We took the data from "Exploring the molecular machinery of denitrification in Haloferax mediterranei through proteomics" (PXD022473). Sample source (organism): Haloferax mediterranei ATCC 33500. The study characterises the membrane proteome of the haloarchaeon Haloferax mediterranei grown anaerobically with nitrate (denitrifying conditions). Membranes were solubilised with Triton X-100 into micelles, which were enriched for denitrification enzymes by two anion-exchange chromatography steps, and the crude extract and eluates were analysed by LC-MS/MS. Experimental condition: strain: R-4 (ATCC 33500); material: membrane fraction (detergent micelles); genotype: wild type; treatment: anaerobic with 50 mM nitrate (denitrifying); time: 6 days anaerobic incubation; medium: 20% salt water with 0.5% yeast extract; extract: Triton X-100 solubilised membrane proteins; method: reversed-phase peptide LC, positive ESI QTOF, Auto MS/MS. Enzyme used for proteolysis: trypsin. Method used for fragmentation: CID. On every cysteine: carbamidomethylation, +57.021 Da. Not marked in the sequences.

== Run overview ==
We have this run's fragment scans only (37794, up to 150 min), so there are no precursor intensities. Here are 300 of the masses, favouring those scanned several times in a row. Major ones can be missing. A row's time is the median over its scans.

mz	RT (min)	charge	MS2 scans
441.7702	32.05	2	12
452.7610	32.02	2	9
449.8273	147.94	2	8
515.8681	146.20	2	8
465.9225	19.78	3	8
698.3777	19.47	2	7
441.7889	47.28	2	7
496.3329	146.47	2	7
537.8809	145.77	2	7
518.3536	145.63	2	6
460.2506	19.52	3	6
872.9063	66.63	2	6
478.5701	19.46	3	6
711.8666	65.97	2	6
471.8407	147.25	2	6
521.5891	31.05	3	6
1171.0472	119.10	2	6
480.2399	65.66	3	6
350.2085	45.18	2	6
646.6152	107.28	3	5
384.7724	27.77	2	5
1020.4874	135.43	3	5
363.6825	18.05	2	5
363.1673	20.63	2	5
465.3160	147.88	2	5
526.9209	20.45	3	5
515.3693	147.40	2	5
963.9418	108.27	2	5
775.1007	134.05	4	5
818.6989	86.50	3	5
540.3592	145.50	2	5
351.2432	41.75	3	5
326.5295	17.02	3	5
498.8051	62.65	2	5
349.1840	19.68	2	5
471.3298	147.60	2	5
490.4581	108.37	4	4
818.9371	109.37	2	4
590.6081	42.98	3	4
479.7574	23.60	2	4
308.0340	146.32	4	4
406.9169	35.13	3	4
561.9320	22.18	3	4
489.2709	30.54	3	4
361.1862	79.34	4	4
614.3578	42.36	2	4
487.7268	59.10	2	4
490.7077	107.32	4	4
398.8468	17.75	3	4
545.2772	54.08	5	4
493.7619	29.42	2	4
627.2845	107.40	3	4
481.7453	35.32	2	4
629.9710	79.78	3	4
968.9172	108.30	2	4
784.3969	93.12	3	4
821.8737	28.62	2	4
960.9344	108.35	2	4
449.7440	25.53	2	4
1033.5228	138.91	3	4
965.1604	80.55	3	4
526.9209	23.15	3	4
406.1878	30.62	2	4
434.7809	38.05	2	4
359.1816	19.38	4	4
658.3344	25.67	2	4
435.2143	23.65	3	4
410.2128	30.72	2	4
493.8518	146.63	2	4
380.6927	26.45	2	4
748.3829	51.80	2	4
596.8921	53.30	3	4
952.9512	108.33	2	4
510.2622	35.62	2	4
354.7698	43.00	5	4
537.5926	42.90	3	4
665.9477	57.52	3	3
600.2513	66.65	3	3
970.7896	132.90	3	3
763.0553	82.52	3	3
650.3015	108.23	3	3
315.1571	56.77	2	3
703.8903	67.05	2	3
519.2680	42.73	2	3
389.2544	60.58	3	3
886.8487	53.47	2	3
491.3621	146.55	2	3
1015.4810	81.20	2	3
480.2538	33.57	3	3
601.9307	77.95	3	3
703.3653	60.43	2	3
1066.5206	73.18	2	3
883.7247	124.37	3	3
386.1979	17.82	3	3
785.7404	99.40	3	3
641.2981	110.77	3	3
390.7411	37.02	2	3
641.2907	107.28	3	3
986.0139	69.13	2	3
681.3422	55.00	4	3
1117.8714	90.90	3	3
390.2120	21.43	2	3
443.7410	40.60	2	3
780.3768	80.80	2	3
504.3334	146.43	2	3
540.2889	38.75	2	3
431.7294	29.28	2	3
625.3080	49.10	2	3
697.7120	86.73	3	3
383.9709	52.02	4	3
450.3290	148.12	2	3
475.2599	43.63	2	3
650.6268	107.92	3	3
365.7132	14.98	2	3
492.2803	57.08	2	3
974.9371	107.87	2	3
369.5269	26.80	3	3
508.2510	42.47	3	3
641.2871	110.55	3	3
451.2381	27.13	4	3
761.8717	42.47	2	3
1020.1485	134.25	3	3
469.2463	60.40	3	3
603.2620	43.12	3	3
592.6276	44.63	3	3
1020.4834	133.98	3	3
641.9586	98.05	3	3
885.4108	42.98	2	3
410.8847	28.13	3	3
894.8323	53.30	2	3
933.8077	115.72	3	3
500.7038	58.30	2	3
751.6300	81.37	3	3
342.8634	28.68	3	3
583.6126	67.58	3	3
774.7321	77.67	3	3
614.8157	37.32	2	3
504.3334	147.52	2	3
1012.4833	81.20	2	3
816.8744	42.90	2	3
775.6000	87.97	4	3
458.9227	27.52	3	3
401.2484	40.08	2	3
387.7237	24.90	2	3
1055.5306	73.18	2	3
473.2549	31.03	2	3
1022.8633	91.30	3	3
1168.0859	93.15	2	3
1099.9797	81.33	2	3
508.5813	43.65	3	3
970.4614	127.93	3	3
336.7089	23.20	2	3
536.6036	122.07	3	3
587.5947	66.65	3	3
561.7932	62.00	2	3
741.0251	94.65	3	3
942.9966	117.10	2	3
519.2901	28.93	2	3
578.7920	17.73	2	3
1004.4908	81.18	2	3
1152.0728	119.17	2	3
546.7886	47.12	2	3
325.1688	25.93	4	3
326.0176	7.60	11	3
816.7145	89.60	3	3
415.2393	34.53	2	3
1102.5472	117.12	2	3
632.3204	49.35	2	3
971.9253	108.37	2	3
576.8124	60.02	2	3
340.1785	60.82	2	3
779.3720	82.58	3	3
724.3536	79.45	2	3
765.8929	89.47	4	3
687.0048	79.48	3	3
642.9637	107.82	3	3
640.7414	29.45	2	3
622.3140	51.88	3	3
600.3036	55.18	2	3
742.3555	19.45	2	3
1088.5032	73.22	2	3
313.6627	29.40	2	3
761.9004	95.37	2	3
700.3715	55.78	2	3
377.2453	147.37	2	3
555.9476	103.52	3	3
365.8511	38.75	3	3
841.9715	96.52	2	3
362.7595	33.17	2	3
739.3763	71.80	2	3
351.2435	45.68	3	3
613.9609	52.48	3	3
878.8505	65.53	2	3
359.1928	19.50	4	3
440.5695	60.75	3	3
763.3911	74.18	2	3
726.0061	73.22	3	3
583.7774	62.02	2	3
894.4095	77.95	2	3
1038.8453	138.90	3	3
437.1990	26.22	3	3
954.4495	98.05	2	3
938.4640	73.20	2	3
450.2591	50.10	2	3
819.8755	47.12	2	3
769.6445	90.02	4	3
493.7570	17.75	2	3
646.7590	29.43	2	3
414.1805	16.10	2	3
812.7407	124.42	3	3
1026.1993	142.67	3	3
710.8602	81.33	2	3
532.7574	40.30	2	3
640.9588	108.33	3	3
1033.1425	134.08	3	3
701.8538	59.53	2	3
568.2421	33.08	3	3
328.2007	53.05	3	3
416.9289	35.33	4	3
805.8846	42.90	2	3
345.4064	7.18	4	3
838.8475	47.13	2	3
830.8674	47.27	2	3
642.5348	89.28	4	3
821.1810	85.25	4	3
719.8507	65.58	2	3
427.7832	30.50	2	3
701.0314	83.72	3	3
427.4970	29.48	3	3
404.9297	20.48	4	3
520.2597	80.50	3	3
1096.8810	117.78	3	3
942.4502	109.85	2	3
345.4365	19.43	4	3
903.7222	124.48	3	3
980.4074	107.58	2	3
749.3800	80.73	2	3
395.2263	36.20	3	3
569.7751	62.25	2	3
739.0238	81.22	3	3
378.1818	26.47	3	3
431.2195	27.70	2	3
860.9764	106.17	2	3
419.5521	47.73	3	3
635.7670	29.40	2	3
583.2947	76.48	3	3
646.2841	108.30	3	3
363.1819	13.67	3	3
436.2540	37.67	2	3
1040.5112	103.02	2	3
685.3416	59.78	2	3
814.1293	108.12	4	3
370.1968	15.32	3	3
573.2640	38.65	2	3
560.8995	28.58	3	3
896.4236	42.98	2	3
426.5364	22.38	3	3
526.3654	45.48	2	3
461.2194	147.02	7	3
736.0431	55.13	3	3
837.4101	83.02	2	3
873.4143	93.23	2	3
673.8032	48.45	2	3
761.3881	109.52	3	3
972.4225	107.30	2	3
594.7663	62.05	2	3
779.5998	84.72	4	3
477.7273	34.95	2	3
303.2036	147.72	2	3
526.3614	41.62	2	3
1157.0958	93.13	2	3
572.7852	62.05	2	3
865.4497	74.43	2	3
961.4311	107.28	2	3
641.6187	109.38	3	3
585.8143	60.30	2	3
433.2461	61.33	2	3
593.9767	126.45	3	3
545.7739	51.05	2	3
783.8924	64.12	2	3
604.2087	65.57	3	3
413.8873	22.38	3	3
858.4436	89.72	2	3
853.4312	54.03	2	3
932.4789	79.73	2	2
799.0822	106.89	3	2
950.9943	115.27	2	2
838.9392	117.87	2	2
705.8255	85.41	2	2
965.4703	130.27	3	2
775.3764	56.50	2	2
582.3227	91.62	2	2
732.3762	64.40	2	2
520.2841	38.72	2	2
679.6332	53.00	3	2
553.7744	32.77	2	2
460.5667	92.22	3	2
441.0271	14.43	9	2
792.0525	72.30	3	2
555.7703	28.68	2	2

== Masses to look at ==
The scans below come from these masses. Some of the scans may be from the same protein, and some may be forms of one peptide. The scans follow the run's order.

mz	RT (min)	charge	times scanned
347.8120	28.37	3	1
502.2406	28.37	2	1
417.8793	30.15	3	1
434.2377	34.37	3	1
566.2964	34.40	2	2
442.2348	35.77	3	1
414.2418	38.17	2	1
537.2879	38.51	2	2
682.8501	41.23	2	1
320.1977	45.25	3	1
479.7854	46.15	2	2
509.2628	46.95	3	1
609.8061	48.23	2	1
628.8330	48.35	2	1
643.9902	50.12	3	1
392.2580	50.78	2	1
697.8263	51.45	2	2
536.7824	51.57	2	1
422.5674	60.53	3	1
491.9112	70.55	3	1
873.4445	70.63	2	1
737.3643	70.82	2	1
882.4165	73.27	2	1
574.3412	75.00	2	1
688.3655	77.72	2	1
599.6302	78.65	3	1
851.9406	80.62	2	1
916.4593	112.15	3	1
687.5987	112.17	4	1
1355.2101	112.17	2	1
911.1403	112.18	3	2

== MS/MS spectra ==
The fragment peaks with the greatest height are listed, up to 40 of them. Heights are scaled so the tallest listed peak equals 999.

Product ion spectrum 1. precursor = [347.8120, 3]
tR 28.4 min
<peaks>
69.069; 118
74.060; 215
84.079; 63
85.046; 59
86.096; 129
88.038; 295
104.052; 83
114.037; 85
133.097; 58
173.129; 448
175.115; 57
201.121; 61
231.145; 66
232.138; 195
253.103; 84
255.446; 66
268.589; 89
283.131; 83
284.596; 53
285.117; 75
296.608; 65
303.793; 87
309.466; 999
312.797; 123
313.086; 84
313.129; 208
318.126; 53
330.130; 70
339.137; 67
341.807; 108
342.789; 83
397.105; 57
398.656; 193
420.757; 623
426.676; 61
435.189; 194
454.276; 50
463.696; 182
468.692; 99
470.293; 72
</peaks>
Explained peaks: -
Assignment: no peptide assigned

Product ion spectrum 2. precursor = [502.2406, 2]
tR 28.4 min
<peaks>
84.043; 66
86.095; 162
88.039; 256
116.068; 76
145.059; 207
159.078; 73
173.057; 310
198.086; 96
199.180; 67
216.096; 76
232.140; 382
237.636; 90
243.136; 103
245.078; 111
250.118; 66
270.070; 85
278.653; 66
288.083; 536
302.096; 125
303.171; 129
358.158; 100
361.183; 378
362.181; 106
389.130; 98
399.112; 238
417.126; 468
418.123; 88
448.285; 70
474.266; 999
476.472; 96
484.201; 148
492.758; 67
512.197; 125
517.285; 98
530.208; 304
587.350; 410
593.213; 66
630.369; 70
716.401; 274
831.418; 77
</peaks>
Explained peaks: [(232.140, "y2"), (361.183, "y3"), (474.266, "y4"), (237.636, "y4(2+)"), (587.350, "y5"), (716.401, "y6"), (831.418, "y7"), (173.057, "b2"), (288.083, "b3"), (417.126, "b4"), (530.208, "b5"), (270.070, "b3-18"), (399.112, "b4-18"), (512.197, "b5-18"), (88.039, "a1"), (145.059, "a2"), (389.130, "a4"), (245.078, "DE internal"), (302.096, "GDE internal"), (358.158, "DEI internal"), (84.043, "imm(E-18)"), (86.095, "imm(L/I)")]
Assignment: DGDEIIEGR [99%]

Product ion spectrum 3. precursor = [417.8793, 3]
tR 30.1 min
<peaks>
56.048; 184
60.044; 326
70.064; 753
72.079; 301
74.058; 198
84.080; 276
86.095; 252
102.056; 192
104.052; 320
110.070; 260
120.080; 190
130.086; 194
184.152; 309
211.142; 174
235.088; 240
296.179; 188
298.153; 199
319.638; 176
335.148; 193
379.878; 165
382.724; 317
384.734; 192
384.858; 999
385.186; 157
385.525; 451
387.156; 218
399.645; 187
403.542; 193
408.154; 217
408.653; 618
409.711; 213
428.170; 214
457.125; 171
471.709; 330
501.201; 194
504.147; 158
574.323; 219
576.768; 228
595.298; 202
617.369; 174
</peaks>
Explained peaks: [(595.298, "y5"), (298.153, "y5(2+)"), (471.709, "y8(2+)"), (576.768, "y10(2+)"), (60.044, "imm(S)"), (70.064, "imm(P)"), (72.079, "imm(V)"), (86.095, "imm(L/I)"), (102.056, "imm(E)"), (104.052, "imm(M)"), (110.070, "imm(H)")]
Assignment: VPIESMPGHER [90%]

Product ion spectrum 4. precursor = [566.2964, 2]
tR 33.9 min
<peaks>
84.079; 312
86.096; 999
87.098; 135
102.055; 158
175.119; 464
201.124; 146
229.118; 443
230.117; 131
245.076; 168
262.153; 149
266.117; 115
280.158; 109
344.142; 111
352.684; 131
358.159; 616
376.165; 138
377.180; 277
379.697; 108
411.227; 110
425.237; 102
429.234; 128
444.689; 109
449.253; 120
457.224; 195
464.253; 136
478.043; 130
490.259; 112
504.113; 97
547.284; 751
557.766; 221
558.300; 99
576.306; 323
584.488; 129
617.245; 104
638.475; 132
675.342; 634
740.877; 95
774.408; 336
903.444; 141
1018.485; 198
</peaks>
Explained peaks: [(175.119, "y1"), (377.180, "y3"), (490.259, "y4"), (547.284, "y5"), (675.342, "y6"), (774.408, "y7"), (903.444, "y8"), (1018.485, "y9"), (229.118, "b2"), (358.159, "b3"), (457.224, "b4"), (201.124, "a2"), (429.234, "a4"), (557.766, "prec-17(2+)"), (245.076, "DE internal"), (86.096, "imm(L/I)"), (102.055, "imm(E)"), (87.098, "imm(L/I) iso1")]
Assignment: LDEVQGLSDR [90%]

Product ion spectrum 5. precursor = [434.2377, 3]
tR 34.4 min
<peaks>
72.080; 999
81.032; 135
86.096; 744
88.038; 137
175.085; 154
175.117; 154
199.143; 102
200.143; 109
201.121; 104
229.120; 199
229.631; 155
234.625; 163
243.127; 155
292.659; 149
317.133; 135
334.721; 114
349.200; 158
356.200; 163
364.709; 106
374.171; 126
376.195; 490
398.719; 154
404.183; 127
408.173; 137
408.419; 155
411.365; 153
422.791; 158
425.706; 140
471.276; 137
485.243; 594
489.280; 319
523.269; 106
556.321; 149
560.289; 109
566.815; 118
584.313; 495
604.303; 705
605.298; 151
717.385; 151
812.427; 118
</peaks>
Explained peaks: [(175.117, "y1"), (376.195, "y3"), (489.280, "y4"), (604.303, "y5"), (717.385, "y6"), (356.200, "b3"), (485.243, "b4"), (243.127, "b4(2+)"), (584.313, "b5"), (292.659, "b5(2+)"), (349.200, "b6(2+)"), (812.427, "b7"), (471.276, "y4-18"), (556.321, "a5"), (201.121, "LS internal"), (229.120, "EV internal"), (72.080, "imm(V)"), (86.096, "imm(L/I)"), (88.038, "imm(D)")]
Assignment: ARQEVIDLSNR [99%]

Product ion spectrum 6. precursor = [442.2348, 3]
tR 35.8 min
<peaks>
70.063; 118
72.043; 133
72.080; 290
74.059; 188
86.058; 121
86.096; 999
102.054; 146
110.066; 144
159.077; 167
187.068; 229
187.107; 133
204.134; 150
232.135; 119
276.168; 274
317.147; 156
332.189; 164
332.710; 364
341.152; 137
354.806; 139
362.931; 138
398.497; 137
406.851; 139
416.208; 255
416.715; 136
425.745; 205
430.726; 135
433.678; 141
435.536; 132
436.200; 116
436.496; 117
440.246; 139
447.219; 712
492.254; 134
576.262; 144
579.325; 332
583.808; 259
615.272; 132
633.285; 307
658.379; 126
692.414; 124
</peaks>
Explained peaks: [(74.059, "y1(2+)"), (204.134, "y2"), (332.189, "y4"), (447.219, "y5"), (576.262, "y6"), (633.285, "y7"), (317.147, "y7(2+)"), (583.808, "y12(2+)"), (159.077, "b2"), (579.325, "b6"), (692.414, "b7"), (187.107, "y2-17"), (615.272, "y7-18"), (430.726, "b9-18(2+)"), (72.080, "imm(V)"), (86.096, "imm(L/I)"), (102.054, "imm(E)")]
Assignment: GTVHALLGEN[Deamidated]GAGK [98%]

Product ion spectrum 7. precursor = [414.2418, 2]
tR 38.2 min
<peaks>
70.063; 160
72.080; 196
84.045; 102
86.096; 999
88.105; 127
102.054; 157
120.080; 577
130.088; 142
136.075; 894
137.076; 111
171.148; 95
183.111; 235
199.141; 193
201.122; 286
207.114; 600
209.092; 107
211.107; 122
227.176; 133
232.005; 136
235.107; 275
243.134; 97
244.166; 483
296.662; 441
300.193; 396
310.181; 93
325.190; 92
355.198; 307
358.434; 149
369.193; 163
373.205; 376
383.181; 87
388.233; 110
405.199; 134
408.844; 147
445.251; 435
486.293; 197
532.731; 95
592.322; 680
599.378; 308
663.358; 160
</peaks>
Explained peaks: [(244.166, "y2"), (373.205, "y3"), (486.293, "y4"), (599.378, "y5"), (300.193, "y5(2+)"), (130.088, "y1-17"), (355.198, "y3-18"), (211.107, "b2-18"), (102.054, "a1"), (201.122, "a2"), (227.176, "LL internal"), (243.134, "LE internal"), (70.063, "imm(P)"), (72.080, "imm(V)"), (84.045, "imm(E-18)"), (86.096, "imm(L/I)")]
Assignment: EVLLEPK [90%]
Probably mixed in: YAFGGVGR, charge 2, m/z 413.71; its peaks: b2 235.107, y4 388.233, y5 445.251, y6 592.322, y7 663.358

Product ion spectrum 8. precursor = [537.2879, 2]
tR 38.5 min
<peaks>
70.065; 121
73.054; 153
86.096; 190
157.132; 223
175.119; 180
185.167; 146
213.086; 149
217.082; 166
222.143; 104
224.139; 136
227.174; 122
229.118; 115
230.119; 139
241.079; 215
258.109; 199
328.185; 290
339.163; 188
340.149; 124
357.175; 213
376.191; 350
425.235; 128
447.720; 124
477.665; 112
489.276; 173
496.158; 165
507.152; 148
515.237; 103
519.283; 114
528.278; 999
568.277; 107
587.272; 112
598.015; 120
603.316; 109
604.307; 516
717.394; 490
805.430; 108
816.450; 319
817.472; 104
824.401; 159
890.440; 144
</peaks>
Compared with scan 5, the neutral mass is about 227.13 Da lighter. Recurring here: scan 5's y1, y3, y4, y5 and y6. Moved by the same mass: that scan's b4 to 258.109 (b2 here), b5 to 357.175 (b3 here).
Explained peaks: [(175.119, "y1"), (376.191, "y3"), (489.276, "y4"), (604.307, "y5"), (717.394, "y6"), (816.450, "y7"), (258.109, "b2"), (357.175, "b3"), (587.272, "y5-17"), (241.079, "b2-17"), (339.163, "b3-18"), (340.149, "b3-17"), (528.278, "prec-18(2+)"), (229.118, "EV internal"), (328.185, "VID internal"), (86.096, "imm(L/I)")]
Assignment: QEVIDLSNR [99%]

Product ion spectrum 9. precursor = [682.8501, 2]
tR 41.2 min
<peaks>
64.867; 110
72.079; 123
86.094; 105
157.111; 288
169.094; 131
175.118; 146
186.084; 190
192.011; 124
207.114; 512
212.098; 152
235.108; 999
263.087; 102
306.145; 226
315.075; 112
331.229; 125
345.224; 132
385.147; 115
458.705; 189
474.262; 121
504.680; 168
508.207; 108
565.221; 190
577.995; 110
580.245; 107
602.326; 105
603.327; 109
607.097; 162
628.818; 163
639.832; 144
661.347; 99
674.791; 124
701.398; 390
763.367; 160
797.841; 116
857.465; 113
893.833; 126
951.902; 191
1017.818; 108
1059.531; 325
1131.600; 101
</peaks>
Explained peaks: [(175.118, "y1"), (345.224, "y3"), (474.262, "y4"), (602.326, "y5"), (701.398, "y6"), (1059.531, "y10"), (235.108, "b2"), (306.145, "b3"), (508.207, "b5"), (565.221, "b6"), (763.367, "b8"), (207.114, "a2"), (72.079, "imm(V)")]
Assignment: AYASDGVVQEAVR [99%]

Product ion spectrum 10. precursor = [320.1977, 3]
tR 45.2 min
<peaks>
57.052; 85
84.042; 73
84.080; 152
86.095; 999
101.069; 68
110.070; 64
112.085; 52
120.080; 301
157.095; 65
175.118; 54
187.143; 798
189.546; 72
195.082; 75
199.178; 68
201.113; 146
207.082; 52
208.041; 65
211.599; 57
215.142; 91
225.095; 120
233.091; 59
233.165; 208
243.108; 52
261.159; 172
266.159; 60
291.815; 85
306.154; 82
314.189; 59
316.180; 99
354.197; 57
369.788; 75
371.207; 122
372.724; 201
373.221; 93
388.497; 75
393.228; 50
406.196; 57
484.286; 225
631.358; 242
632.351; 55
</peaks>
Explained peaks: [(371.207, "y3"), (484.286, "y4"), (631.358, "y5"), (316.180, "y5(2+)"), (372.724, "y6(2+)"), (215.142, "b2"), (187.143, "a2"), (314.189, "prec-18(3+)"), (233.165, "IF-28 internal"), (261.159, "IF internal"), (84.080, "imm(K-17)"), (86.095, "imm(L/I)"), (110.070, "imm(H)"), (120.080, "imm(F)")]
Assignment: TIIFISHK [95%]

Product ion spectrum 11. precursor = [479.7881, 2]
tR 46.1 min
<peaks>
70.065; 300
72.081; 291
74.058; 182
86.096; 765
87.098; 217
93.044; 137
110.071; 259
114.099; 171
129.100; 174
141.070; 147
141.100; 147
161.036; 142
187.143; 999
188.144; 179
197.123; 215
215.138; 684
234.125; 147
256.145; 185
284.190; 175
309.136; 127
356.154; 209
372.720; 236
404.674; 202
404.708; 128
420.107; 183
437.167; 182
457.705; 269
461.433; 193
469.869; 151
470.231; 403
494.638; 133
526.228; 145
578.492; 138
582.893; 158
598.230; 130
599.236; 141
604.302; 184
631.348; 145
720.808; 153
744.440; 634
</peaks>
Same neutral mass as scan 10, in a different charge state. Recurring here: that scan's b2, y5 and y6(2+).
Explained peaks: [(631.348, "y5"), (744.440, "y6"), (372.720, "y6(2+)"), (215.138, "b2"), (187.143, "a2"), (86.096, "imm(L/I)"), (110.071, "imm(H)")]
Assignment: TIIFISHK [80%]

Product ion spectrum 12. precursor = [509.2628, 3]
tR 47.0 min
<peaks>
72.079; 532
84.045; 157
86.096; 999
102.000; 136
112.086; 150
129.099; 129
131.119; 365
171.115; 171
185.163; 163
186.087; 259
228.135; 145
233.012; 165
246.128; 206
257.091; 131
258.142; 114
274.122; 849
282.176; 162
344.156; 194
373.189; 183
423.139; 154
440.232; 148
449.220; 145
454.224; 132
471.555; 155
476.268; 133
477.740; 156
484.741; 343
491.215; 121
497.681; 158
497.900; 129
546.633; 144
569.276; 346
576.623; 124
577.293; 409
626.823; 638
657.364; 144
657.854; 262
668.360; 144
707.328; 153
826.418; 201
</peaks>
Explained peaks: [(440.232, "y4"), (569.276, "y5"), (668.360, "y6"), (826.418, "y8"), (484.741, "y10(2+)"), (577.293, "y12(2+)"), (626.823, "y13(2+)"), (274.122, "b2"), (373.189, "b3"), (246.128, "a2"), (171.115, "VA internal"), (186.087, "AN internal"), (344.156, "NAAS internal"), (72.079, "imm(V)"), (84.045, "imm(E-18)"), (86.096, "imm(L/I)"), (112.086, "imm(R-17)")]
Assignment: LCVANAASAVEHGAR [90%]

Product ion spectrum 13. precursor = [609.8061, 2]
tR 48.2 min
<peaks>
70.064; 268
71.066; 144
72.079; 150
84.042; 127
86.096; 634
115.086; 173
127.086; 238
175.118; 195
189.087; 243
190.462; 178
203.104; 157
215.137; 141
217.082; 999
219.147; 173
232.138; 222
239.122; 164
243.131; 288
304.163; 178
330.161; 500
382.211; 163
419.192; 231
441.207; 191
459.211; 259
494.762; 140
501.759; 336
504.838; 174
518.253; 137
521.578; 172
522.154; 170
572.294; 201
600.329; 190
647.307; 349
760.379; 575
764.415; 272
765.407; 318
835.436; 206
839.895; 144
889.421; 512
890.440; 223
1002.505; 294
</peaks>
Explained peaks: [(175.118, "y1"), (304.163, "y2"), (419.192, "y3"), (518.253, "y4"), (647.307, "y5"), (760.379, "y6"), (889.421, "y7"), (1002.505, "y8"), (501.759, "y8(2+)"), (217.082, "b2"), (330.161, "b3"), (459.211, "b4"), (572.294, "b5"), (441.207, "b4-18"), (189.087, "a2"), (215.137, "EL-28 internal"), (243.131, "EL internal"), (72.079, "imm(V)"), (86.096, "imm(L/I)")]
Assignment: SELELEVDER [90%]

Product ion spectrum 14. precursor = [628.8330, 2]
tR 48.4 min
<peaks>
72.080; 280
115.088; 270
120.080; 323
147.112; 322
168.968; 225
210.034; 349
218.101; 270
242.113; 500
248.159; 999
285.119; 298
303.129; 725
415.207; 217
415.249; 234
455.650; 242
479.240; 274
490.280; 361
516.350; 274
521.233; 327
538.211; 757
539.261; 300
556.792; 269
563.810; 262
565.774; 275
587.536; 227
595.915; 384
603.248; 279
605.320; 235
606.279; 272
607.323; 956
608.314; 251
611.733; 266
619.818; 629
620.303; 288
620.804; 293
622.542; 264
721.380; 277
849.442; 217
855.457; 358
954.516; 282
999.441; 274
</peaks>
Explained peaks: [(147.112, "y1"), (248.159, "y2"), (490.280, "y4"), (605.320, "y5"), (855.457, "y7"), (954.516, "y8"), (563.810, "y10(2+)"), (303.129, "b3"), (539.261, "b5"), (285.119, "b3-18"), (619.818, "prec-18(2+)"), (620.303, "prec-17(2+)"), (72.080, "imm(V)"), (620.804, "prec-17(2+) iso1")]
Assignment: [Carbamyl]-STAVHLDEITK [90%]

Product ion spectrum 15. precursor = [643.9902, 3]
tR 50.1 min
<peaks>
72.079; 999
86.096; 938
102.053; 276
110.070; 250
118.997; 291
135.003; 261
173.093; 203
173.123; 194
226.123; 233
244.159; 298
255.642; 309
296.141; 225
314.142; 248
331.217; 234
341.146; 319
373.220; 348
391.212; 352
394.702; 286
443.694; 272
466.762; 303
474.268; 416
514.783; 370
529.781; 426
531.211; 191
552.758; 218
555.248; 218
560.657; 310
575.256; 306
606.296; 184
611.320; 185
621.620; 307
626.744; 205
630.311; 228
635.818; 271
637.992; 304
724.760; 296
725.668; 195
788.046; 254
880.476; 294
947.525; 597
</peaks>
Explained peaks: [(373.220, "y3"), (255.642, "y4(2+)"), (611.320, "y5"), (575.256, "b9(2+)"), (102.053, "a1"), (637.992, "prec-18(3+)"), (72.079, "imm(V)"), (110.070, "imm(H)")]
Assignment: EFEREPDFVVATHPTR [90%]

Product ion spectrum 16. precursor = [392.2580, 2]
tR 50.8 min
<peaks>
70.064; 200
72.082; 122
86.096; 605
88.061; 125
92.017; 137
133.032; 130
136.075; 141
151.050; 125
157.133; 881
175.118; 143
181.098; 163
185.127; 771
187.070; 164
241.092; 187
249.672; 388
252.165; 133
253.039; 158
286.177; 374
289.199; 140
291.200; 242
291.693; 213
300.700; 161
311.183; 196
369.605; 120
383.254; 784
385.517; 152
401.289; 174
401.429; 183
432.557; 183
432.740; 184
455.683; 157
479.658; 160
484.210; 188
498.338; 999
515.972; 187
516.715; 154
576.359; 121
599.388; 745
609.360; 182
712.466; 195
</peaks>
Explained peaks: [(175.118, "y1"), (401.289, "y3"), (498.338, "y4"), (249.672, "y4(2+)"), (599.388, "y5"), (712.466, "y6"), (185.127, "b2"), (286.177, "b3"), (157.133, "a2"), (383.254, "prec-18(2+)"), (70.064, "imm(P)"), (86.096, "imm(L/I)")]
Assignment: ALTPLIR [99%]

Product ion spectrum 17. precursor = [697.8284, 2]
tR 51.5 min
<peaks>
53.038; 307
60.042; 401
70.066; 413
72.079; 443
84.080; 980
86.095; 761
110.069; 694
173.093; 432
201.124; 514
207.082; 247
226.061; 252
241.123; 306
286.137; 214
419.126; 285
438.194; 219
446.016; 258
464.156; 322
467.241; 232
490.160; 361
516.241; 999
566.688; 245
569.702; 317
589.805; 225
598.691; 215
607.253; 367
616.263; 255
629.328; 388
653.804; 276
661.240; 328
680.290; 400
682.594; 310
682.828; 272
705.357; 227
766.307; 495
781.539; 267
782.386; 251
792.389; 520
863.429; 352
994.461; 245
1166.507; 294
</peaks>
Explained peaks: [(516.241, "y4"), (629.328, "y5"), (792.389, "y6"), (863.429, "y7"), (994.461, "y8"), (1166.507, "y10"), (766.307, "b7"), (201.124, "a2"), (419.126, "DDGM internal"), (70.066, "imm(P)"), (86.095, "imm(L/I)")]
Assignment: IDDGMAYIPEDR [90%]

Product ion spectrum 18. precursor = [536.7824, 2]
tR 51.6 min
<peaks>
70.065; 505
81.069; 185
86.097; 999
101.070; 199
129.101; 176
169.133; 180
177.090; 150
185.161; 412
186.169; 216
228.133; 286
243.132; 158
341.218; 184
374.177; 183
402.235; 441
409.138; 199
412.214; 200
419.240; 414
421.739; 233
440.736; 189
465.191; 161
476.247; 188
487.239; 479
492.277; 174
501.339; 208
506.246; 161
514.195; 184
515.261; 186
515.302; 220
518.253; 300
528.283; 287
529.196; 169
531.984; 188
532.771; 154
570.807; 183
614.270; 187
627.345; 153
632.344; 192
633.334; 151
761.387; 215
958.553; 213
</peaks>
Explained peaks: [(419.240, "y3"), (633.334, "y5"), (761.387, "y7"), (487.239, "y9(2+)"), (169.133, "a2"), (70.065, "imm(P)")]
Assignment: VPDGAVDPFR [55%]

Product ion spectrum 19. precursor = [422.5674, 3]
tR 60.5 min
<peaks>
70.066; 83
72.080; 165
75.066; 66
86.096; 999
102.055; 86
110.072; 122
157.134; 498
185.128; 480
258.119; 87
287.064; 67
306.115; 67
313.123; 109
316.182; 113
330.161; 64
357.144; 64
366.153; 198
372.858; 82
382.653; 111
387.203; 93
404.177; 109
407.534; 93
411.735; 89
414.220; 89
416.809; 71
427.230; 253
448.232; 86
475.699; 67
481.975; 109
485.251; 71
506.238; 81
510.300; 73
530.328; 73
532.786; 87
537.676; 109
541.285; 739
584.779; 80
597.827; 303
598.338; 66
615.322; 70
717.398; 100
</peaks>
Explained peaks: [(530.328, "y4"), (427.230, "y7(2+)"), (541.285, "y9(2+)"), (597.827, "y10(2+)"), (185.128, "b2"), (157.134, "a2"), (86.096, "imm(L/I)"), (102.055, "imm(E)"), (110.072, "imm(H)")]
Assignment: ALLDHADLLER [90%]

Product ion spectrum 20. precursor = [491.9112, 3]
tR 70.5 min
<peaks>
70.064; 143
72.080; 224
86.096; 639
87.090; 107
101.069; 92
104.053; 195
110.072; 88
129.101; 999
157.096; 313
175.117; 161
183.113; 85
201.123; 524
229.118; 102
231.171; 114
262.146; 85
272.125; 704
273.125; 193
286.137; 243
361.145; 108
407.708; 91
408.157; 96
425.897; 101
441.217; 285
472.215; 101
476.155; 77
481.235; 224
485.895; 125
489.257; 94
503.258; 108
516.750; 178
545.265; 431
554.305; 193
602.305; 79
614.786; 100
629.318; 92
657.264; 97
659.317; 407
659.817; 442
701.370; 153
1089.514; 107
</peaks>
Explained peaks: [(175.117, "y1"), (441.217, "y3"), (554.305, "y4"), (701.370, "y5"), (481.235, "y7(2+)"), (516.750, "y8(2+)"), (1089.514, "y9"), (545.265, "y9(2+)"), (659.317, "y11(2+)"), (157.096, "b2"), (272.125, "b3"), (129.101, "a2"), (201.123, "DI-28 internal"), (229.118, "DI internal"), (286.137, "DIG internal"), (408.157, "MEF internal"), (72.080, "imm(V)"), (86.096, "imm(L/I)"), (104.053, "imm(M)"), (110.072, "imm(H)"), (659.817, "y11(2+) iso1")]
Assignment: GVDIGAMEFIHER [99%]

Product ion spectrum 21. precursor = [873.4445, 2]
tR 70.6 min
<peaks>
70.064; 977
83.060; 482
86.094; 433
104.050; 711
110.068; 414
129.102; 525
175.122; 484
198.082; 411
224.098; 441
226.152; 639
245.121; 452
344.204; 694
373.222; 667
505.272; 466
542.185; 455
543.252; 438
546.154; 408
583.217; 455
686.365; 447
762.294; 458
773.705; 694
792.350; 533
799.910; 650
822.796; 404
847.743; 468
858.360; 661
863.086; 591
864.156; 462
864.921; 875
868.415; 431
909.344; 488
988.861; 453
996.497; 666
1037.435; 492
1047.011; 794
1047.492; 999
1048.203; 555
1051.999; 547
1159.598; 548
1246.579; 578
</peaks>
Explained peaks: [(175.122, "y1"), (1246.579, "y11"), (799.910, "y15(2+)"), (996.497, "b10-18"), (864.921, "prec-17(2+)"), (70.064, "imm(P)"), (86.094, "imm(L/I)")]
Assignment: FPGVVANDDVDLTVER [60%]

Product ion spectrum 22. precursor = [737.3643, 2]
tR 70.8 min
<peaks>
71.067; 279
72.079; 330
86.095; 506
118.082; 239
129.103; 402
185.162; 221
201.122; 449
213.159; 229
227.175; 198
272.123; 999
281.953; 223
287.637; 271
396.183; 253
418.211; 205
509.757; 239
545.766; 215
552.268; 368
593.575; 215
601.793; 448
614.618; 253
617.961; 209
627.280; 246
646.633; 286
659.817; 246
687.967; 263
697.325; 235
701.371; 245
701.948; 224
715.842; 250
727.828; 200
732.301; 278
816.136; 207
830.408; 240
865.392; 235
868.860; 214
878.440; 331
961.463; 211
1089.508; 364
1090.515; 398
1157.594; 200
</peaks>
The same neutral mass as scan 20, at another charge and at about the same time. Recurring here: scan 20's b3, y5 and y9.
Explained peaks: [(701.371, "y5"), (830.408, "y6"), (961.463, "y7"), (1089.508, "y9"), (601.793, "y10(2+)"), (272.123, "b3"), (129.103, "a2"), (72.079, "imm(V)"), (86.095, "imm(L/I)"), (1090.515, "y9 iso1")]
Assignment: GVDIGAMEFIHER [90%]

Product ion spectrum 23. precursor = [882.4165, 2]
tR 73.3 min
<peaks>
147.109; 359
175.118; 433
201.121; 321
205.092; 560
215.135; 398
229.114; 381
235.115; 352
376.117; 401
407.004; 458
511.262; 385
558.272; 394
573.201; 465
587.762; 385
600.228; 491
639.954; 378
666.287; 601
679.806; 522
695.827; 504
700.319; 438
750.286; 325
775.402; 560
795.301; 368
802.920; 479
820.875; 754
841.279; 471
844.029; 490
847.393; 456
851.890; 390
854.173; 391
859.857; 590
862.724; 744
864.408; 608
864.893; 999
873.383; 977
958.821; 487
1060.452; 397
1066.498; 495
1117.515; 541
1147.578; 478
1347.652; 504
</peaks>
Explained peaks: [(175.118, "y1"), (775.402, "y7"), (1347.652, "y12"), (1060.452, "b10"), (600.228, "b6-18")]
Assignment: ADETSNEELAELMVGR [90%]

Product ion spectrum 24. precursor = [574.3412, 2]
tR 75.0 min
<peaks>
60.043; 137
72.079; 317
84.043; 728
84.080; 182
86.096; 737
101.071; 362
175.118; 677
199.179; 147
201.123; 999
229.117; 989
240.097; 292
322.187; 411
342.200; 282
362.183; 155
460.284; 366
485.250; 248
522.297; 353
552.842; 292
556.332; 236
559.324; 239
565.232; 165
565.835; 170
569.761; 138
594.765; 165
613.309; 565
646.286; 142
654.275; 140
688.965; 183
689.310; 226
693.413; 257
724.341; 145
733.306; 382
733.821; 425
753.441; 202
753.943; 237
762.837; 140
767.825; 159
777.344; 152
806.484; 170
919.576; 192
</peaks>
Explained peaks: [(175.118, "y1"), (522.297, "y4"), (693.413, "y5"), (806.484, "y6"), (919.576, "y7"), (460.284, "y7(2+)"), (229.117, "b2"), (342.200, "b3"), (201.123, "a2"), (565.835, "prec-17(2+)"), (72.079, "imm(V)"), (84.043, "imm(E-18)"), (86.096, "imm(L/I)")]
Assignment: VEILK[Carbamyl]ALYR [90%]

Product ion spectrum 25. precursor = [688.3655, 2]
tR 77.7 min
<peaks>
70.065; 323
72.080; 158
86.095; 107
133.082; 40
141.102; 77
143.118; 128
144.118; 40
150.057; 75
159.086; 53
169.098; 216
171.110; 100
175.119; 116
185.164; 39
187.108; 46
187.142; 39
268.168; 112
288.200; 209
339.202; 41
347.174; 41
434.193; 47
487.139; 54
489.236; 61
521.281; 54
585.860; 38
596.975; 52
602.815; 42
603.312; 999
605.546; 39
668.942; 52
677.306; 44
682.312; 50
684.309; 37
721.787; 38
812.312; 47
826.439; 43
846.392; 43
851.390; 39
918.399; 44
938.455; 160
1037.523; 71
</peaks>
Explained peaks: [(175.119, "y1"), (288.200, "y2"), (938.455, "y8"), (1037.523, "y9"), (603.312, "y11(2+)"), (171.110, "b2"), (268.168, "b3"), (339.202, "b4"), (826.439, "b9"), (143.118, "a2"), (141.102, "PA-28 internal"), (169.098, "PA internal"), (187.108, "VS internal"), (70.065, "imm(P)"), (72.080, "imm(V)"), (86.095, "imm(L/I)")]
Assignment: GIPAVSDVSFDIR [99%]

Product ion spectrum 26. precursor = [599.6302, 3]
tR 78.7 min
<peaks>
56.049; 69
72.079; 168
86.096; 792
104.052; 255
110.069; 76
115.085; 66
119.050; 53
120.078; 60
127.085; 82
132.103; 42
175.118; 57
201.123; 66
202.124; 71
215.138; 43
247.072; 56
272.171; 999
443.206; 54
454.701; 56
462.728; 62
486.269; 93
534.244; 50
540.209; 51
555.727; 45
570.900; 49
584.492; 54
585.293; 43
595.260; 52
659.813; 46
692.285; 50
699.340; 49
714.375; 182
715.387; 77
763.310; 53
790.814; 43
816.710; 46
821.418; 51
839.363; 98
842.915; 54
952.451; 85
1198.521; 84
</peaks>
Explained peaks: [(175.118, "y1"), (272.171, "y2"), (486.269, "y4"), (714.375, "y6"), (839.363, "b8"), (952.451, "b9"), (1198.521, "b11"), (247.072, "MD internal"), (72.079, "imm(V)"), (86.096, "imm(L/I)"), (104.052, "imm(M)"), (110.069, "imm(H)")]
Assignment: LGVMHDGELMDIVDPR [90%]

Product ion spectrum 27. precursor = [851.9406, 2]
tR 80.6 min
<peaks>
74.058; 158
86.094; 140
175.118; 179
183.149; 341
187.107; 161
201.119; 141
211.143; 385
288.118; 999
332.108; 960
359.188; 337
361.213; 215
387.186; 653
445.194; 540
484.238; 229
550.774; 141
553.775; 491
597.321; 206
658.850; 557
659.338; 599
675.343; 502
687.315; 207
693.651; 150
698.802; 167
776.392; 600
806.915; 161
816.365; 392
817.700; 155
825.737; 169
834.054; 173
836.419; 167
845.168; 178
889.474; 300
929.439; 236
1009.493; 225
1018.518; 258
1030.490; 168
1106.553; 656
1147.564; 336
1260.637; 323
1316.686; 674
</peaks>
Explained peaks: [(175.118, "y1"), (1009.493, "y9"), (1106.553, "y10"), (553.775, "y10(2+)"), (1316.686, "y12"), (658.850, "y12(2+)"), (288.118, "b3"), (387.186, "b4"), (484.238, "b5"), (597.321, "b6"), (86.094, "imm(L/I)")]
Assignment: TADVPLPGSEDFSVLR [90%]
Probably mixed in: SEDILEEITGQESVR, charge 2, m/z 852.92; its peaks: b3 332.108, b4 445.194, y6 675.343, b6 687.315, y7 776.392, b7 816.365, y8 889.474, b8 929.439, y9 1018.518, b9 1030.490, y10 1147.564, y11 1260.637

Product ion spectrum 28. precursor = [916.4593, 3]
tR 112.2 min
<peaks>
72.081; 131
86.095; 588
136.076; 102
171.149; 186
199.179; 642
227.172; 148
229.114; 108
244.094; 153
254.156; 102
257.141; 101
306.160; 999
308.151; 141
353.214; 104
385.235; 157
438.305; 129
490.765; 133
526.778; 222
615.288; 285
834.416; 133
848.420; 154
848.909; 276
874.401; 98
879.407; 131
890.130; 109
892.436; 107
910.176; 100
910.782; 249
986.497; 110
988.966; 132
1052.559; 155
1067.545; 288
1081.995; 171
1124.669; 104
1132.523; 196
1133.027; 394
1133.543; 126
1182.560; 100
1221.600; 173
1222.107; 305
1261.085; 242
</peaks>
Explained peaks: [(306.160, "y2"), (615.288, "y5"), (308.151, "y5(2+)"), (1052.559, "y9"), (526.778, "y9(2+)"), (988.966, "y17(2+)"), (1081.995, "y19(2+)"), (1132.523, "y20(2+)"), (1261.085, "y23(2+)"), (227.172, "b2"), (385.235, "b4"), (848.909, "y15-18(2+)"), (199.179, "a2"), (910.782, "prec-17(3+)"), (72.081, "imm(V)"), (86.095, "imm(L/I)"), (136.076, "imm(Y)"), (1133.027, "y20(2+) iso1")]
Assignment: LIGTVTGEVYPIEDGIPNLLPPDMR plus a calcium ion in place of two protons (+37.947 Da), site not determined [40%]

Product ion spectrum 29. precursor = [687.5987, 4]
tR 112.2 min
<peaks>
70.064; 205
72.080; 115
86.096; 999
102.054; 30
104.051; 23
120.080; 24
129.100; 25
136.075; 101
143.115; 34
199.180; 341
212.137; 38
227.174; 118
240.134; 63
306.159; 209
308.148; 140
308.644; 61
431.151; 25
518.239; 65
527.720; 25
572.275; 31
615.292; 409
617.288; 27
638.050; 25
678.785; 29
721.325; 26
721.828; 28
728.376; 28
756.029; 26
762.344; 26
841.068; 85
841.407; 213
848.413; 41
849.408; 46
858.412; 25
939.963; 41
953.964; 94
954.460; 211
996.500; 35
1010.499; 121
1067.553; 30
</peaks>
Explained peaks: [(306.159, "y2"), (518.239, "y4"), (615.292, "y5"), (308.148, "y5(2+)"), (728.376, "y6"), (227.174, "b2"), (199.180, "a2"), (70.064, "imm(P)"), (72.080, "imm(V)"), (86.096, "imm(L/I)"), (102.054, "imm(E)"), (104.051, "imm(M)"), (136.075, "imm(Y)")]
Assignment: LIGTVTGEVYPIEDGIPNLLPPDMR + a calcium ion in place of two protons (+37.947 Da) (site open) [40%]

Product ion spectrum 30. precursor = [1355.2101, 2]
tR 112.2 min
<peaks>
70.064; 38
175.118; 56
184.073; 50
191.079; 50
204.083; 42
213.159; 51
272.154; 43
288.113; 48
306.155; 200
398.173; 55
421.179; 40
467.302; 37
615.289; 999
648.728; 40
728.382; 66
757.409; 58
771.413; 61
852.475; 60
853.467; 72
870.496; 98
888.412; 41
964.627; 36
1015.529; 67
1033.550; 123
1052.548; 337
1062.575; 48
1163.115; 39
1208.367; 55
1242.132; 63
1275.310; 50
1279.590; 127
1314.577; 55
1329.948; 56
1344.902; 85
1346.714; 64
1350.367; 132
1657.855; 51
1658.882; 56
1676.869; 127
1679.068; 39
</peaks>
Explained peaks: [(175.118, "y1"), (306.155, "y2"), (421.179, "y3"), (615.289, "y5"), (728.382, "y6"), (1052.548, "y9"), (1676.869, "y15"), (1163.115, "y21(2+)"), (1242.132, "y23(2+)"), (771.413, "b8"), (870.496, "b9"), (1033.550, "b10"), (1657.855, "b16"), (1658.882, "y15-18"), (852.475, "b9-18"), (1015.529, "b10-18"), (1346.714, "prec-17(2+)"), (70.064, "imm(P)")]
Assignment: LIGTVTGEVYPIEDGIPNLLPPDMR [90%]

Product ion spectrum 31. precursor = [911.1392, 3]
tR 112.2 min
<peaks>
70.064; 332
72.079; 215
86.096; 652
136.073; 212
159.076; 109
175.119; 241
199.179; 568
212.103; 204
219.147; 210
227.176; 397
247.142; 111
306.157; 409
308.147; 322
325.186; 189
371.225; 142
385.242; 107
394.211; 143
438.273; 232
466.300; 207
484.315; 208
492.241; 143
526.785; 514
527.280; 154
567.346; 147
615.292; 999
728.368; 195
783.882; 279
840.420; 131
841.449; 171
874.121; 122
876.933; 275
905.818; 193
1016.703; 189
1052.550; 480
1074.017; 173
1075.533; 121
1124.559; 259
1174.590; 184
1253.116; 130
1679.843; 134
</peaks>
Explained peaks: [(175.119, "y1"), (306.157, "y2"), (615.292, "y5"), (308.147, "y5(2+)"), (728.368, "y6"), (841.449, "y7"), (1052.550, "y9"), (526.785, "y9(2+)"), (1074.017, "y19(2+)"), (1124.559, "y20(2+)"), (1253.116, "y23(2+)"), (227.176, "b2"), (385.242, "b4"), (484.315, "b5"), (1679.843, "b16"), (466.300, "b5-18"), (567.346, "b6-18"), (199.179, "a2"), (159.076, "GT internal"), (212.103, "PN internal"), (325.186, "IPN internal"), (371.225, "IGTV internal"), (438.273, "IPNL internal"), (70.064, "imm(P)"), (72.079, "imm(V)"), (86.096, "imm(L/I)"), (136.073, "imm(Y)")]
Assignment: LIGTVTGEVYPIEDGIPNLLPPDMR with a sodium ion in place of a proton (+21.982 Da) (unlocalised) [40%]

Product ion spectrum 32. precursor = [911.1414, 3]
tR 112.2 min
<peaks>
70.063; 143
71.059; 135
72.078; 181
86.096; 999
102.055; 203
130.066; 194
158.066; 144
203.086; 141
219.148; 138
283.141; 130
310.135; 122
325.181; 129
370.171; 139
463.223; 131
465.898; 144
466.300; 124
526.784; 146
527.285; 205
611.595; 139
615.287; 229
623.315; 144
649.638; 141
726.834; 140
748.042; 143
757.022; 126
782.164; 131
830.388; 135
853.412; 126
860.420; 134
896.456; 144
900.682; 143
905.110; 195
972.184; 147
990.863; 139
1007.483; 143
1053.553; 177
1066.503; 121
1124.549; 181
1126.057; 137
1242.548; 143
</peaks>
Explained peaks: -
Assignment: not identified

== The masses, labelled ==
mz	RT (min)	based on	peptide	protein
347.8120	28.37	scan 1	unknown	-
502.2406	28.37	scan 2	DGDEIIEGR	Trm112 family protein (I3R3P5)
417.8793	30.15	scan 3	VPIESMPGHER	hemB
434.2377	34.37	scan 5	ARQEVIDLSNR	rbsA
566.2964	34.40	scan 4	LDEVQGLSDR	rbsA
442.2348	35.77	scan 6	GTVHALLGEN[Deamidated]GAGK	rbsA
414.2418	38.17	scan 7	EVLLEPK	rbsA
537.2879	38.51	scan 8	QEVIDLSNR	rbsA
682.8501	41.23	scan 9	AYASDGVVQEAVR	hemB
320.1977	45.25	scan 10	TIIFISHK	rbsA
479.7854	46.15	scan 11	TIIFISHK (uncertain)	rbsA, if the peptide is right
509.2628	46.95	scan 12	LCVANAASAVEHGAR	glpA
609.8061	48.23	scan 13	SELELEVDER	Trm112 family protein (I3R3P5)
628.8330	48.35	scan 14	[Carbamyl]-STAVHLDEITK	rbsA
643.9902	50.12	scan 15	EFEREPDFVVATHPTR	rbsA
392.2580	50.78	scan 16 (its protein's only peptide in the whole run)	ALTPLIR	Flippase-like domain-containing protein (I3R5X8) (rests on one peptide)
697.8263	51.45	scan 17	IDDGMAYIPEDR	rbsA
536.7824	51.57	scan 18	VPDGAVDPFR (uncertain)	glpA, if the peptide is right
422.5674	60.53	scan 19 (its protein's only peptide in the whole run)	ALLDHADLLER	tgt (rests on one peptide)
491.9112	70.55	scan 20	GVDIGAMEFIHER	rbsA
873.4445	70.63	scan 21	FPGVVANDDVDLTVER (uncertain)	rbsA, if the peptide is right
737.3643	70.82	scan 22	GVDIGAMEFIHER	rbsA
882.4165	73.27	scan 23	ADETSNEELAELMVGR	rbsA
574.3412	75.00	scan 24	VEILK[Carbamyl]ALYR	rbsA
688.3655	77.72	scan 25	GIPAVSDVSFDIR	rbsA
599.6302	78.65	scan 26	LGVMHDGELMDIVDPR	rbsA
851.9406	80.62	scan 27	TADVPLPGSEDFSVLR	glpA
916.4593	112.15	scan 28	LIGTVTGEVYPIEDGIPNLLPPDMR with a calcium ion in place of two protons (+37.947 Da) (unlocalised) (only a guess)	Trm112 family protein (I3R3P5), if the peptide is right
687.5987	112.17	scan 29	LIGTVTGEVYPIEDGIPNLLPPDMR, carrying a calcium ion in place of two protons (+37.947 Da) at an undetermined site (only a guess)	Trm112 family protein (I3R3P5), if the peptide is right
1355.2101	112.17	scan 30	LIGTVTGEVYPIEDGIPNLLPPDMR	Trm112 family protein (I3R3P5)
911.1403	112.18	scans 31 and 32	LIGTVTGEVYPIEDGIPNLLPPDMR and a sodium ion in place of a proton (+21.982 Da), position not fixed by the fragments (only a guess)	Trm112 family protein (I3R3P5), if the peptide is right

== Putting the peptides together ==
- Scans 2, 13 and 30: 3 peptides of Trm112 family protein (HFX_1139, I3R3P5). These scans cover residues 16-59 of its 61 residues. Scans 28, 29 and 31 may belong here too.
- Scans 3 and 9: 2 peptides of Delta-aminolevulinic acid dehydratase (hemB, I3R0S8). These scans cover residues 43-53 and 90-102 of its 330 residues.
- Scans 4, 5, 6, 7, 8, 10, 14, 15, 17, 20, 22, 23, 24, 25 and 26: 14 peptides of ABC transporter ATP-binding protein (rbsA, I3R4M4). These scans cover residues 2-12, 30-43, 119-129, 151-159, 194-201, 226-248, 271-283, 332-343, 417-445 and 463-488 of its 519 residues. Scans 11 and 21 may belong here too.
- Scans 12 and 27: 2 peptides of Glycerol-3-phosphate dehydrogenase (glpA, I3R4Z5). These scans cover residues 149-163 and 386-401 of its 590 residues. Scan 18 may belong here too.